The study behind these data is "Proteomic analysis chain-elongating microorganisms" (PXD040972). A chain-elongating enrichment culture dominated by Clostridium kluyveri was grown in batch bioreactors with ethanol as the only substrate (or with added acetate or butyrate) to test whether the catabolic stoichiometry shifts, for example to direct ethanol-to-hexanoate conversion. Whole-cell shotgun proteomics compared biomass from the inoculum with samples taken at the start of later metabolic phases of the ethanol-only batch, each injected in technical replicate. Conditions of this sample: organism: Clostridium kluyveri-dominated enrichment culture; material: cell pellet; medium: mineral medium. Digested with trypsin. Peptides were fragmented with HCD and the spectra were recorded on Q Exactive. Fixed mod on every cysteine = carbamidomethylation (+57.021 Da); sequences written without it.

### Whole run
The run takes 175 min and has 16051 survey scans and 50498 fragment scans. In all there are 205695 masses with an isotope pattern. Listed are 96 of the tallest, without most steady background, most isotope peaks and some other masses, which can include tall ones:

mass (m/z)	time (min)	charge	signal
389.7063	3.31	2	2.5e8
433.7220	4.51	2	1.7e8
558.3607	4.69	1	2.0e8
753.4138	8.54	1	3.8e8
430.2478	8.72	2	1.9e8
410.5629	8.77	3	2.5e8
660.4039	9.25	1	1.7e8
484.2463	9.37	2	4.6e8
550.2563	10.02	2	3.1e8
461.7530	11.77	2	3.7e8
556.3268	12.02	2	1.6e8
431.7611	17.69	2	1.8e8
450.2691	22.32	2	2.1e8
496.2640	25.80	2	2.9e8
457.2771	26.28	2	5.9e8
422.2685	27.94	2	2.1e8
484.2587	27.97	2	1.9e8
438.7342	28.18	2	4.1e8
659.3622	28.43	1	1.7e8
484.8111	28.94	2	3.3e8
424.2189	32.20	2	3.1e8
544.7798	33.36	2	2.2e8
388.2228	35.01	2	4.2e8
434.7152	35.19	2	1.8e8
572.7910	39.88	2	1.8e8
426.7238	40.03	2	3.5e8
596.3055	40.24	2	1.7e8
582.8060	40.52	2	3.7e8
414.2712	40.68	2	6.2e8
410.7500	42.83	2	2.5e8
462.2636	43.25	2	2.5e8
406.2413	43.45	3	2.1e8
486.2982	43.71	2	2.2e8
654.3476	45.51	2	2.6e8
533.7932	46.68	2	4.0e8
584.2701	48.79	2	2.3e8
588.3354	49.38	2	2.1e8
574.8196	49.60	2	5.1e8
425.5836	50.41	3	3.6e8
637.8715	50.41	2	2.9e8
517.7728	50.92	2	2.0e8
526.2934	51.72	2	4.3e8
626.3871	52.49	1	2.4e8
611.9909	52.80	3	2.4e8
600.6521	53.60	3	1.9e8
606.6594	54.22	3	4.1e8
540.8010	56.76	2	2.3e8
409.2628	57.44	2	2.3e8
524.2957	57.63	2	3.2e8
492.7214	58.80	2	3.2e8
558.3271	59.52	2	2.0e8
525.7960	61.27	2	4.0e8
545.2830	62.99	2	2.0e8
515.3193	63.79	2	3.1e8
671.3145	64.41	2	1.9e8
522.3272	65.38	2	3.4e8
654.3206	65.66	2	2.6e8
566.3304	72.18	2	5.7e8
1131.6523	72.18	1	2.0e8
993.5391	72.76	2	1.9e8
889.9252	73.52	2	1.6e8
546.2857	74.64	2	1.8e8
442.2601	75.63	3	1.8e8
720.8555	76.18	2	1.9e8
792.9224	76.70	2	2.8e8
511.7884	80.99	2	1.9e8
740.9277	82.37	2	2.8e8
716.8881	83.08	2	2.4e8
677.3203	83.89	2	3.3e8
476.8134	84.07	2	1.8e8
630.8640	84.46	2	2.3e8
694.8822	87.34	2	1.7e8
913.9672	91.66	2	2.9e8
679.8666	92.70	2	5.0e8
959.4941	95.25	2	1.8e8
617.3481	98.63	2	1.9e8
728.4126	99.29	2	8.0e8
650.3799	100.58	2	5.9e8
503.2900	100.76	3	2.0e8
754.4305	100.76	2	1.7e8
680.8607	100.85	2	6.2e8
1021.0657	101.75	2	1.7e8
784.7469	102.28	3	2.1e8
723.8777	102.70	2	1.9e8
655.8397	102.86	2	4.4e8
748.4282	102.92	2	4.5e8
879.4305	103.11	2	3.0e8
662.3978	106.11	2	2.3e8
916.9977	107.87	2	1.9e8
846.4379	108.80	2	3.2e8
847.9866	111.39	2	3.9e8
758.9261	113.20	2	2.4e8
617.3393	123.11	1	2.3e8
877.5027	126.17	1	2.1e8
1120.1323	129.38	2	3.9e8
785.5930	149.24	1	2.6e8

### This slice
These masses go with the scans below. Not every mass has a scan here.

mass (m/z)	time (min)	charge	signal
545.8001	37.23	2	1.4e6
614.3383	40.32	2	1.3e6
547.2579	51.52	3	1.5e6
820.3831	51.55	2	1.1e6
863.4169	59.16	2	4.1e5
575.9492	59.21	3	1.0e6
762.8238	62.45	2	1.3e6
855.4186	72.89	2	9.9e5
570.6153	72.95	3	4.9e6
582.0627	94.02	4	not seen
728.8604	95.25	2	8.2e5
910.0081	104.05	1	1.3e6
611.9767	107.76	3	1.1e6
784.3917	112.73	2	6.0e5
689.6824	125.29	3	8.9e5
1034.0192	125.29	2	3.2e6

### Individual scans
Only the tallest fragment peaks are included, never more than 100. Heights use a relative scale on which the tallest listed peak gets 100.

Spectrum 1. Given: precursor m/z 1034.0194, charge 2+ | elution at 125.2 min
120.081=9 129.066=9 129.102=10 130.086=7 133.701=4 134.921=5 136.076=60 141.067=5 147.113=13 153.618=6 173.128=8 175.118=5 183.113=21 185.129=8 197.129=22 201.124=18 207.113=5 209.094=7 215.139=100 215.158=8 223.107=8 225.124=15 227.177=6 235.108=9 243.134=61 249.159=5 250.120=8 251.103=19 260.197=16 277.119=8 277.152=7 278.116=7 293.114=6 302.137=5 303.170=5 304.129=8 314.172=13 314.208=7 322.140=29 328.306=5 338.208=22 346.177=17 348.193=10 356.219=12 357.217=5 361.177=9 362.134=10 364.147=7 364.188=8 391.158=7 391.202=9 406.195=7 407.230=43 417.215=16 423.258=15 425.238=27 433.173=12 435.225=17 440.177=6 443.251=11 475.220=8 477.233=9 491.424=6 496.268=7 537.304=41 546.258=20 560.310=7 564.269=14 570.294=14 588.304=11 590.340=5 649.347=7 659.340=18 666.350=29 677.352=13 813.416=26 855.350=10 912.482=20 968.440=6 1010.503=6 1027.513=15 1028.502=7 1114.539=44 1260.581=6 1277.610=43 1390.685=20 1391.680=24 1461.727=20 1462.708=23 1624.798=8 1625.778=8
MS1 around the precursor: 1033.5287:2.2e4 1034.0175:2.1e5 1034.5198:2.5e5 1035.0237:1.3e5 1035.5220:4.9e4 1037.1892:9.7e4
Ions assigned:
F immonium: 120.081
y1-H2O: 129.102
y1-NH3: 130.086
Y immonium: 136.076
y1: 147.113
int(LS-CO): 173.128
int(LS-H2O): 183.113
int(AL): 185.129
int(LS): 201.124
int(YA-CO): 207.113
a2: 215.139
int(SY-CO): 223.107
b2-H2O: 225.124
int(IL): 227.177
int(YA): 235.108
b2: 243.134
int(NY-CO): 250.120
int(SY): 251.103
y2: 260.197
int(FE): 277.119
int(NY): 278.116
int(SDV): 302.137
int(SYA-H2O): 304.129
int(ILS): 314.208
int(SYA): 322.140
b3-H2O: 338.208
int(LSY-H2O): 346.177
int(YAL): 348.193
b3: 356.219
int(LSY): 364.188
y3: 423.258
b4-H2O: 425.238
int(LSYA): 435.225
b4: 443.251
y4: 537.304
b5-H2O: 588.304
b6-H2O: 659.340
y5: 666.350
b6: 677.352
y6: 813.416
y7: 912.482
y8: 1027.513
y9: 1114.539
y10-NH3: 1260.581
y10: 1277.610
y11: 1390.685
y11 13C: 1391.680
y12: 1461.727
y13: 1624.798
Peptide candidates:
1. EILSYALYSDVFENYLK [99%]

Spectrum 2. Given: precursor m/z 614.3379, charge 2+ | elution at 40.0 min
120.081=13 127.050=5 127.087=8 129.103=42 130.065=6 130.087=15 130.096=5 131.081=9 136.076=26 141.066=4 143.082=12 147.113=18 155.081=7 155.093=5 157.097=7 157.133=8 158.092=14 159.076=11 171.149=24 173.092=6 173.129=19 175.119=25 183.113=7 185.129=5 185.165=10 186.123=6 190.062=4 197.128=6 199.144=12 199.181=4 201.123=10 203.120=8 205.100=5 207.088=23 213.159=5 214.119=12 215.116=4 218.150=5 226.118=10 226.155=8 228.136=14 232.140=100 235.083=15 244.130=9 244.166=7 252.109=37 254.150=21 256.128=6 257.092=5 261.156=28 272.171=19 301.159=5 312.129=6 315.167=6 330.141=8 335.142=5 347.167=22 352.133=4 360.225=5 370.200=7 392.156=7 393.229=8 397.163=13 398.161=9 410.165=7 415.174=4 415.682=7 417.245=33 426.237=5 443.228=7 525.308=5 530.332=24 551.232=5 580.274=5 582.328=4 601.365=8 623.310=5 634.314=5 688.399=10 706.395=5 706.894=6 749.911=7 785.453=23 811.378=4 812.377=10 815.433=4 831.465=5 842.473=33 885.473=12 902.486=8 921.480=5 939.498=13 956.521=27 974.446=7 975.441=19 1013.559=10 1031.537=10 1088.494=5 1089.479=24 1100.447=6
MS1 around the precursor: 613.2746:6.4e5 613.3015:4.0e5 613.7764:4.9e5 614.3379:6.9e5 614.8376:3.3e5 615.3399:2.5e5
Ions assigned:
y1-H2O: 129.103
y1-NH3: 130.087
a2: 131.081
b2-H2O: 141.066
y1: 147.113
b2: 159.076
y2-NH3: 244.130
a3: 244.166
b3-H2O: 254.150
int(PSA): 256.128
y2: 261.156
int(SIN): 315.167
y3: 360.225
y8^2: 393.229
y4: 417.245
int(PSALG): 426.237
b5: 443.228
int(PSALGV): 525.308
y5: 530.332
y6: 601.365
y7: 688.399
y8: 785.453
y9: 842.473
y10-NH3: 939.498
y10: 956.521
Peptide candidates:
1. ASINGPSALGVNK [99%]

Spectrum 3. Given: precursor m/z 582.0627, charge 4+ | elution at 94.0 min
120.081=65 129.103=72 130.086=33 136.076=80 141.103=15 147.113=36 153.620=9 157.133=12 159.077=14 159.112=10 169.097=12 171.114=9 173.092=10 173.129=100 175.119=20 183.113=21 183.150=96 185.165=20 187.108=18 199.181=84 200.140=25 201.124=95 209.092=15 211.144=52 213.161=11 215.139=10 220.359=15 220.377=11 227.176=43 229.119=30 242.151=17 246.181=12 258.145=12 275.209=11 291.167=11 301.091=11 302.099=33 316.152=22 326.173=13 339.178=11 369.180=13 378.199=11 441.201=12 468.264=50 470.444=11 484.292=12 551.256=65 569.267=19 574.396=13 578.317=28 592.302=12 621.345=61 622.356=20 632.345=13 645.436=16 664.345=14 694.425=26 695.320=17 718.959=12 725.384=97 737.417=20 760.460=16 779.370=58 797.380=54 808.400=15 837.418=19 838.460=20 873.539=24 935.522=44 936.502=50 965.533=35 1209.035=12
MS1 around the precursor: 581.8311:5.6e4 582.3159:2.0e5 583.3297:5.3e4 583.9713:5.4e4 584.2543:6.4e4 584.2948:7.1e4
Ions assigned:
y1-H2O: 129.103
y1-NH3: 130.086
y1: 147.113
a2: 173.092
y2: 275.209
int(DGE): 302.099
int(PDL): 326.173
b3-H2O: 339.178
int(PDLD): 441.201
b5-H2O: 551.256
b5: 569.267
y5: 574.396
y11^2: 622.356
y6: 645.436
b6-H2O: 664.345
y7: 760.460
b7-H2O: 779.370
b7: 797.380
y8: 873.539
y17^2: 936.502
Peptide candidates:
1. EARPDLDIDGELQLDASLVKK [99%]

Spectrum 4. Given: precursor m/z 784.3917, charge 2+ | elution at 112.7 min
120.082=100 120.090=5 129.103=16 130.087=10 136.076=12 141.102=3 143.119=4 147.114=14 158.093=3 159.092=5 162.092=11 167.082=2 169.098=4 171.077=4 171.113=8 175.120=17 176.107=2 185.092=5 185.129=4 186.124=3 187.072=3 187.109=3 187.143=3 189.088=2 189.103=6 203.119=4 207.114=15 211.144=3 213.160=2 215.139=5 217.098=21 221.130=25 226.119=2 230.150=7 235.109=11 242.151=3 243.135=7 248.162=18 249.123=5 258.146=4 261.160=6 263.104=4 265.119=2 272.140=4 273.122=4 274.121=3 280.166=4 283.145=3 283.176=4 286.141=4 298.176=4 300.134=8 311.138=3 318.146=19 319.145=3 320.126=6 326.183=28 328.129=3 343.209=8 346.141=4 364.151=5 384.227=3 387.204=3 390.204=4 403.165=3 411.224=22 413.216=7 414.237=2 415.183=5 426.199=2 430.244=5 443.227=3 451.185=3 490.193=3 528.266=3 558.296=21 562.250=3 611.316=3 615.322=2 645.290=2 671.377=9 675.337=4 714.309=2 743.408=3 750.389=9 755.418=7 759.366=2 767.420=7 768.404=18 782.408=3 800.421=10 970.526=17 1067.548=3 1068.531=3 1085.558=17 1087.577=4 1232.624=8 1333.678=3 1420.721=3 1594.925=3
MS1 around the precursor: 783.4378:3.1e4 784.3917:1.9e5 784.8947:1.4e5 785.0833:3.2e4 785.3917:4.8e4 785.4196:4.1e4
Ions assigned:
F immonium: 120.082
y1-H2O: 129.103
y1-NH3: 130.087
Y immonium: 136.076
int(GI-CO): 143.119
y1: 147.114
int(ST-H2O): 171.077
int(GI): 171.113
int(ST): 189.088
a2: 207.114
int(IE-CO): 215.139
b2-H2O: 217.098
int(TF-CO): 221.130
y2-H2O: 230.150
b2: 235.109
int(IE): 243.135
y2: 248.162
int(TF): 249.123
int(LF): 261.160
int(FD): 263.104
int(YT): 265.119
int(FY-CO): 283.145
int(DGI): 286.141
int(FY): 311.138
b3-H2O: 318.146
int(FDG): 320.126
int(TFD-H2O): 346.141
int(TFD): 364.151
int(ELF): 390.204
y3: 411.224
int(DGIE): 415.183
int(STFD): 451.185
y4: 558.296
y5: 671.377
y6-H2O: 782.408
y6: 800.421
y8: 970.526
y9-H2O: 1067.548
y9-NH3: 1068.531
y9: 1085.558
y10: 1232.624
y11: 1333.678
y12: 1420.721
Peptide candidates:
1. FSTFDGIELFYTK [90%]

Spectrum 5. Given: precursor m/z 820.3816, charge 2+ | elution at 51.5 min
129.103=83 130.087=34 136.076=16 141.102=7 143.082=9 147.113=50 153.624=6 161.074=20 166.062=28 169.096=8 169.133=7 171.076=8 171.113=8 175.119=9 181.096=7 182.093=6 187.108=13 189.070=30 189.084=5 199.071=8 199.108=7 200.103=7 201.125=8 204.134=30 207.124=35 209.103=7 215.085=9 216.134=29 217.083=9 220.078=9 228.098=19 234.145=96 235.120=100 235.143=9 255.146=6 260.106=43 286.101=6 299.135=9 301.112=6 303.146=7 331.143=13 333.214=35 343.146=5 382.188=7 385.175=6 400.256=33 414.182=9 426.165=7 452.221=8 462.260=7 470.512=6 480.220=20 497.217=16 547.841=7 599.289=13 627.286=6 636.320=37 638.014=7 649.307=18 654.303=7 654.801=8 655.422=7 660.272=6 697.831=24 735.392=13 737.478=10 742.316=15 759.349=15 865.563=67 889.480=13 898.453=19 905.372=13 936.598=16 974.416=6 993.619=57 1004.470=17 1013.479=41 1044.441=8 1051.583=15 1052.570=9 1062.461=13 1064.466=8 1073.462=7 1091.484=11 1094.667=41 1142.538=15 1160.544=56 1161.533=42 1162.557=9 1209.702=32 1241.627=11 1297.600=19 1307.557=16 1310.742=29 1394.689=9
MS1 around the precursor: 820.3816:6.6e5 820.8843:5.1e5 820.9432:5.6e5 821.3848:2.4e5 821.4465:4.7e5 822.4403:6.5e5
Ions assigned:
y1-H2O: 129.103
y1-NH3: 130.087
Y immonium: 136.076
y1: 147.113
y2-H2O: 216.134
b3-H2O: 228.098
y2: 234.145
y3: 333.214
int(PHF): 382.188
int(FDY): 426.165
y4: 462.260
b5: 480.220
int(PHFD): 497.217
a6: 599.289
b6: 627.286
y6: 636.320
y11^2: 649.307
y12^2: 697.831
y7: 735.392
b7: 742.316
int(PHFDYV): 759.349
y8: 898.453
b8: 905.372
y9: 1013.479
b10-H2O: 1073.462
b10: 1091.484
y10-H2O: 1142.538
y10: 1160.544
y11: 1297.600
b12: 1307.557
Peptide candidates:
1. GSTPHFDYVSSEVSK [99%]

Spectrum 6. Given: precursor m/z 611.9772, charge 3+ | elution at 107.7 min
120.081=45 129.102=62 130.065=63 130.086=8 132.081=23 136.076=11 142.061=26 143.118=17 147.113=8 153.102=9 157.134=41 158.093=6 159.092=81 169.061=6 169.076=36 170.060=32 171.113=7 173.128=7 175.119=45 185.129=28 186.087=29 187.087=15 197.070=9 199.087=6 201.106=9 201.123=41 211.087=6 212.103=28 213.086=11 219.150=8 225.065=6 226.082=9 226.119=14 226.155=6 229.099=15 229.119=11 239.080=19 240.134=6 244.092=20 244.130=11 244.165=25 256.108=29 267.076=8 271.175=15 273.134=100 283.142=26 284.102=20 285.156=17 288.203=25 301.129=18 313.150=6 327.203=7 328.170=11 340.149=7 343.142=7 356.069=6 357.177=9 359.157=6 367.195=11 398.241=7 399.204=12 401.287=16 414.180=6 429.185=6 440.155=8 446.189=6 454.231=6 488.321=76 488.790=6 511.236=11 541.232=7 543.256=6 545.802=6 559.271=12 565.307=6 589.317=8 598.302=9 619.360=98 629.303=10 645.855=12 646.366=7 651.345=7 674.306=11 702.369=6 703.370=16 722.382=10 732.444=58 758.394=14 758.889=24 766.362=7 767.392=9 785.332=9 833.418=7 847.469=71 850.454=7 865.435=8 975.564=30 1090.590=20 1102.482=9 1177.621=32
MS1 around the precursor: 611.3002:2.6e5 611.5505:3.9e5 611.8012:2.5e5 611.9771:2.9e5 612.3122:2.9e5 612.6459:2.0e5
Ions assigned:
y1-NH3: 158.093
W immonium: 159.092
int(LS-CO): 173.128
y1: 175.119
int(LS): 201.123
int(DL): 229.119
int(QD): 244.092
int(DK): 244.130
y2-NH3: 271.175
a2: 273.134
b2-NH3: 284.102
y2: 288.203
b2: 301.129
int(QDL): 357.177
int(DKD): 359.157
y3: 401.287
b3: 429.185
int(SDKD): 446.189
y4: 488.321
int(WQDL): 543.256
y9^2: 545.802
y10^2: 589.317
y5: 619.360
y11^2: 645.855
y12^2: 703.370
y6: 732.444
y13-H2O^2: 758.394
y13-NH3^2: 758.889
y13^2: 767.392
y7: 847.469
y8: 975.564
y9: 1090.590
b9: 1102.482
y10: 1177.621
Peptide candidates:
1. NWQDLSDKDIMSIIR [98%]
Likely interfering peptide: ANVLIFPDIQAGNIGYK, charge 3, m/z 611.67; its peaks: y1 147.113, b2 186.087, b3 285.156, y3 367.195, b4 398.241, y6 651.345, y7 722.382

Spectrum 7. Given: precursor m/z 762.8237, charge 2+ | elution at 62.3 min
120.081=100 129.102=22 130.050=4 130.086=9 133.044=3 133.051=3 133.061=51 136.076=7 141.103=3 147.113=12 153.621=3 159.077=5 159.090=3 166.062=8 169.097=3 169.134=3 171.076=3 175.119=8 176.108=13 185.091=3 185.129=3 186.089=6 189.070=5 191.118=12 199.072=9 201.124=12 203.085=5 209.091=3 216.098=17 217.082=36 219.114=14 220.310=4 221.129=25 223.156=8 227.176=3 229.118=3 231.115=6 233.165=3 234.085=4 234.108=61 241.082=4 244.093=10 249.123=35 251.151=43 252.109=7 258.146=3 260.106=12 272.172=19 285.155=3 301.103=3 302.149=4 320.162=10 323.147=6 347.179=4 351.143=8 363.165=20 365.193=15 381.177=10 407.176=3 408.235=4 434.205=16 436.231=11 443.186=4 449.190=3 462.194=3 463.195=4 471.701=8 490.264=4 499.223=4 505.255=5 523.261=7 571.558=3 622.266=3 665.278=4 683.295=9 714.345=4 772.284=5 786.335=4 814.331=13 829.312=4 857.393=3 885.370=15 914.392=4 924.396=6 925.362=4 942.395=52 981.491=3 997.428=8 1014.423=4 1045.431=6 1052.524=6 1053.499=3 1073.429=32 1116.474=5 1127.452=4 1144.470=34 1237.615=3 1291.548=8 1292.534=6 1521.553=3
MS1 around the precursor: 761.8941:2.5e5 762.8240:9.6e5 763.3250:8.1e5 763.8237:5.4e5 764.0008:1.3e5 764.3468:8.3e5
Ions assigned:
F immonium: 120.081
C(cam) immonium: 133.044
y1: 133.061
int(AS): 159.077
int(NA): 186.089
int(GM): 189.070
int(AF-CO): 191.118
int(MA): 203.085
y2-H2O: 216.098
y2-NH3: 217.082
int(AF): 219.114
int(FT-CO): 221.129
a2: 223.156
int(FT-H2O): 231.115
y2: 234.108
int(FT): 249.123
b2: 251.151
int(HN): 252.109
int(MAG): 260.106
int(AFT-H2O): 302.149
int(AFT): 320.162
int(HNA): 323.147
b3-H2O: 347.179
y3-H2O: 363.165
b3: 365.193
y3: 381.177
int(GMAF): 407.176
a4: 408.235
y4-H2O: 434.205
b4: 436.231
b8^2: 443.186
b9-NH3^2: 463.195
b9^2: 471.701
b5-H2O: 505.255
b5: 523.261
y6-H2O: 622.266
b6-H2O: 665.278
b6: 683.295
a7: 786.335
b7: 814.331
b8: 885.370
a9: 914.392
b9-H2O: 924.396
b9-NH3: 925.362
b9: 942.395
a10: 1045.431
b10: 1073.429
a11: 1116.474
b11-NH3: 1127.452
b11: 1144.470
b12: 1291.548
Peptide candidates:
1. LHNASCMAGMAFTN [99%]

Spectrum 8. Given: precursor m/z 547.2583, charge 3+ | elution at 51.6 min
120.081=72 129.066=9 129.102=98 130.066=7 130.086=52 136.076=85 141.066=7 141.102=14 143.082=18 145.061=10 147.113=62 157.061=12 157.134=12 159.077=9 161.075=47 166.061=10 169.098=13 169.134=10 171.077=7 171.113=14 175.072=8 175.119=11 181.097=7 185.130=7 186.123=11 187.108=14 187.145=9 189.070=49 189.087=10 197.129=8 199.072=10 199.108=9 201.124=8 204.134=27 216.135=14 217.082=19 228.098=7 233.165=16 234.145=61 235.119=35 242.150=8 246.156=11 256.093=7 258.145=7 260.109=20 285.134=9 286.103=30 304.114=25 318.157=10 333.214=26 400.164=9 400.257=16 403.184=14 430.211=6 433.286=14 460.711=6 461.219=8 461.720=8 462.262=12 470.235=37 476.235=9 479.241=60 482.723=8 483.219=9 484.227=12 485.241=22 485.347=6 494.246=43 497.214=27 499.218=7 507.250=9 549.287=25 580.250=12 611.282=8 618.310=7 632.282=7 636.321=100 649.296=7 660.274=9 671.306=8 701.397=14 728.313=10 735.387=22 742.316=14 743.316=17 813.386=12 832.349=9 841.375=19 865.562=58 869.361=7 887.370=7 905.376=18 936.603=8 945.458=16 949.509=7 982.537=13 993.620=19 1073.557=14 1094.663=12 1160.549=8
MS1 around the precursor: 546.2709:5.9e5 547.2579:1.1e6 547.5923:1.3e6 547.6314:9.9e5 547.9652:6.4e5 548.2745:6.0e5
Same neutral mass as scan 5, in a different charge state and at about the same time. Recurring here: that scan's b8, y1, y2, y3, y4, y6, y7 and y10.
Ions assigned:
F immonium: 120.081
y1-H2O: 129.102
y1-NH3: 130.086
Y immonium: 136.076
b2: 145.061
y1: 147.113
y2-H2O: 216.135
b3-H2O: 228.098
y2: 234.145
int(SSE-H2O): 286.103
int(SSE): 304.114
y3: 333.214
int(HFD): 400.164
int(VSSE): 403.184
y4: 462.262
int(PHFD): 497.214
y9^2: 507.250
y5: 549.287
y6-H2O: 618.310
y6: 636.321
int(PHFDY): 660.274
y7: 735.387
b7: 742.316
b8-H2O: 887.370
b8: 905.376
y10: 1160.549
Peptide candidates:
1. GSTPHFDYVSSEVSK [99%]

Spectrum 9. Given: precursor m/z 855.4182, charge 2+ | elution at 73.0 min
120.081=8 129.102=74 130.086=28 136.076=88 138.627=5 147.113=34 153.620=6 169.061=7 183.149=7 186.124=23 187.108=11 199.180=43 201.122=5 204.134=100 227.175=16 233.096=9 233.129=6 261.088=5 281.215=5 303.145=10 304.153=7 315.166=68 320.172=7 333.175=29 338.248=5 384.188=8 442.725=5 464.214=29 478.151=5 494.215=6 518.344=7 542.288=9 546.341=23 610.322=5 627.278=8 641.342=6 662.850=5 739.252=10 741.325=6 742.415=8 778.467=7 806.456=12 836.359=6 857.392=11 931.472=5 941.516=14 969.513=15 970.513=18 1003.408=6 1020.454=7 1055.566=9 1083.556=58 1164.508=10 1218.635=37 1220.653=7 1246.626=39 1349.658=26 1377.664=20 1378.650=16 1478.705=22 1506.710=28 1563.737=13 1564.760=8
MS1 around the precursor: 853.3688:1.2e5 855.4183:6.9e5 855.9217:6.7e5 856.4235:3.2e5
Ions assigned:
y1-H2O: 129.102
y1-NH3: 130.086
Y immonium: 136.076
y1: 147.113
y2-H2O: 186.124
y2-NH3: 187.108
a2: 199.180
y2: 204.134
b2: 227.175
int(ME-CO): 233.096
int(ME): 261.088
y3-H2O: 315.166
int(YR): 320.172
y3: 333.175
y4: 464.214
a4: 518.344
b8^2: 542.288
b4: 546.341
y5: 627.278
y6: 741.325
b6: 806.456
b7: 969.513
b7 13C: 970.513
a8: 1055.566
b8: 1083.556
y9: 1164.508
a9: 1218.635
b9: 1246.626
b10: 1377.664
a11: 1478.705
b11: 1506.710
b12: 1563.737
Peptide candidates:
1. LIYRPYYNYMEGK [99%]

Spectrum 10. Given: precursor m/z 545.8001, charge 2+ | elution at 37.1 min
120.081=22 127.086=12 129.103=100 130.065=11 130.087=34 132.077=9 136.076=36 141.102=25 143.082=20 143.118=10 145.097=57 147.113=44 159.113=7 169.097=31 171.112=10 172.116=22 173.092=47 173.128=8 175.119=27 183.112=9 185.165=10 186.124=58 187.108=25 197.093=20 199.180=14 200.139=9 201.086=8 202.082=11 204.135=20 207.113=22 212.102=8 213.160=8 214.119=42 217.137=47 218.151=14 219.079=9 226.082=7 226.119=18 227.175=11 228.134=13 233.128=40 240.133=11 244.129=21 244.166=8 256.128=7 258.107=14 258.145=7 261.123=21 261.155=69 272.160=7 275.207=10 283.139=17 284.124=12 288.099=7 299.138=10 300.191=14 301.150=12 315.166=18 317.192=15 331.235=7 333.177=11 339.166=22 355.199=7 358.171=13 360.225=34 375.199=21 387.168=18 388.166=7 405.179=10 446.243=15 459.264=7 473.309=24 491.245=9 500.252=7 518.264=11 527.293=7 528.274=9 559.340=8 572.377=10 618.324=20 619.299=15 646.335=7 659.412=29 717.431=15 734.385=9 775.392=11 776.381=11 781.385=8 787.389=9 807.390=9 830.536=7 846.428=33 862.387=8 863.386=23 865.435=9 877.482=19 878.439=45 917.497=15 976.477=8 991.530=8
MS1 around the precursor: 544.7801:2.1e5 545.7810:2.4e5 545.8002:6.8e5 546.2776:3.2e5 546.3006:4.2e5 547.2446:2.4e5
Ions assigned:
y1-H2O: 129.103
y1-NH3: 130.087
y1: 147.113
a2: 186.124
b2-NH3: 197.093
b2: 214.119
y2-NH3: 244.129
y2: 261.155
b3-H2O: 283.139
b3-NH3: 284.124
int(SVI): 300.191
b3: 301.150
y3: 360.225
int(SMSV): 405.179
y4: 473.309
y5: 572.377
y6: 659.412
y8: 877.482
y9: 991.530
Peptide candidates:
1. VNSMSVIVNK [99%]

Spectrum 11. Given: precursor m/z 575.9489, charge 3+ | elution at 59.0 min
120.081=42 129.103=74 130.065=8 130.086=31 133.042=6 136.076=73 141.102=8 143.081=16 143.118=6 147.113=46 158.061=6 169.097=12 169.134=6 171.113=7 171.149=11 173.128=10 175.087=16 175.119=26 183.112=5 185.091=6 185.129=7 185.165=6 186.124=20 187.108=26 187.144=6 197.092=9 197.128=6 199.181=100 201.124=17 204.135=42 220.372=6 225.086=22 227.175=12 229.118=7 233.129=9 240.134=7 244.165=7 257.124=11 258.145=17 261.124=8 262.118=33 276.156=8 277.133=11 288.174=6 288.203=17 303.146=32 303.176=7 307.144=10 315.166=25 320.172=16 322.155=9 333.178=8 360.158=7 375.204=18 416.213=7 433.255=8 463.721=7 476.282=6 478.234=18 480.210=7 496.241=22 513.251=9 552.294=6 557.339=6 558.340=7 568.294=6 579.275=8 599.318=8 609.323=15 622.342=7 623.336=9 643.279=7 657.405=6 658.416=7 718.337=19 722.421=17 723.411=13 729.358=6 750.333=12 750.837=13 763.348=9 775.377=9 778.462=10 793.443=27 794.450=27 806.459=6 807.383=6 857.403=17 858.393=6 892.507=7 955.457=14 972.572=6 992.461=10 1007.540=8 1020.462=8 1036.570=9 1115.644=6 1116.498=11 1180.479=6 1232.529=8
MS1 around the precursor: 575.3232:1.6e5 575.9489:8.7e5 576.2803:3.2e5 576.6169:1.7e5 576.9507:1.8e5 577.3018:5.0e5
Compared with scan 9, this peptide measures about 16.00 Da heavier. Shared peaks include scan 9's b2, b6, y1, y2 and y3. Shifted by that mass: scan 9's y4 to 480.210, y5 to 643.279.
Ions assigned:
y1-H2O: 129.103
y1-NH3: 130.086
Y immonium: 136.076
y1: 147.113
y2-H2O: 186.124
y2-NH3: 187.108
a2: 199.181
y2: 204.135
b2: 227.175
y3-H2O: 315.166
y3: 333.178
y4-CH4SO: 416.213
int(IYR): 433.255
y4: 480.210
y5-CH4SO: 579.275
y5: 643.279
y11-CH4SO^2: 718.337
y11^2: 750.333
y11^2 13C: 750.837
a6: 778.462
b6: 806.459
y9-CH4SO: 1116.498
y9: 1180.479
Peptide candidates:
1. LIYRPYYNYM(ox)EGK [99%]

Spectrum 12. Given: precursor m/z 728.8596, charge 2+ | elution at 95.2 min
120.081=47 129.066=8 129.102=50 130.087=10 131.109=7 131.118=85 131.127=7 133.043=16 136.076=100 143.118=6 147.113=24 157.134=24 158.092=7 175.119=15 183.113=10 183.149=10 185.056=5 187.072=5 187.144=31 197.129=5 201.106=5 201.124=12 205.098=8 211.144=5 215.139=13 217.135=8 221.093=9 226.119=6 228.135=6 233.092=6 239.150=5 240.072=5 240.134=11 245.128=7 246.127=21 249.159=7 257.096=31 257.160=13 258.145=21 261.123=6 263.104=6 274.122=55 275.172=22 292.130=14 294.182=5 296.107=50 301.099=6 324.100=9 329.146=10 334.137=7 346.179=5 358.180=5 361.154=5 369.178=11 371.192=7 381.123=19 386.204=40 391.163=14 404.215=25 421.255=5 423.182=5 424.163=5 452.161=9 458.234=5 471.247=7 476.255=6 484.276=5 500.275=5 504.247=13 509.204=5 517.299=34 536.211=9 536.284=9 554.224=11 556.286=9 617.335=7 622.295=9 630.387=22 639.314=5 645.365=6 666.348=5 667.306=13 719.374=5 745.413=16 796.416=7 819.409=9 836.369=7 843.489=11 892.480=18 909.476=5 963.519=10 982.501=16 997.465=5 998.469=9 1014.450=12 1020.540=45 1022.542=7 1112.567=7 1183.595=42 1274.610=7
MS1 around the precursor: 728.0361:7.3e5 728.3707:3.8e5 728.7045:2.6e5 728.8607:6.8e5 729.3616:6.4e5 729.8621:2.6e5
Ions assigned:
F immonium: 120.081
y1-H2O: 129.102
y1-NH3: 130.087
C(cam) immonium: 133.043
Y immonium: 136.076
y1: 147.113
a2: 246.127
y2-H2O: 257.160
y2-NH3: 258.145
b2: 274.122
y2: 275.172
int(YGA): 292.130
int(IEQ): 371.192
int(CYG): 381.123
y3-H2O: 386.204
int(GAFD): 391.163
y3: 404.215
int(CYGA): 452.161
int(DIIE): 471.247
int(IIEQ): 484.276
y4-NH3: 500.275
y4: 517.299
y5: 630.387
y6: 745.413
y7: 892.480
y8: 963.519
y9: 1020.540
y10: 1183.595
Peptide candidates:
1. ICYGAFDIIEQK [99%]

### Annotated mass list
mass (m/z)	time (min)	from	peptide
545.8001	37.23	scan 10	VNSMSVIVNK
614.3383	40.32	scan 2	ASINGPSALGVNK
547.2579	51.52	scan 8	GSTPHFDYVSSEVSK
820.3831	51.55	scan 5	GSTPHFDYVSSEVSK
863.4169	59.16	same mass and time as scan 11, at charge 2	LIYRPYYNYM(ox)EGK
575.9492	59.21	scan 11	LIYRPYYNYM(ox)EGK
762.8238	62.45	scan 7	LHNASCMAGMAFTN
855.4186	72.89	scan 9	LIYRPYYNYMEGK
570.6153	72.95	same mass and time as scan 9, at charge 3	LIYRPYYNYMEGK
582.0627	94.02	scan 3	EARPDLDIDGELQLDASLVKK
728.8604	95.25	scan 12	ICYGAFDIIEQK
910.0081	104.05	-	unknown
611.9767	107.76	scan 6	NWQDLSDKDIMSIIR
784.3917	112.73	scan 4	FSTFDGIELFYTK
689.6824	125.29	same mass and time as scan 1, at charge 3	EILSYALYSDVFENYLK
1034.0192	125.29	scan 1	EILSYALYSDVFENYLK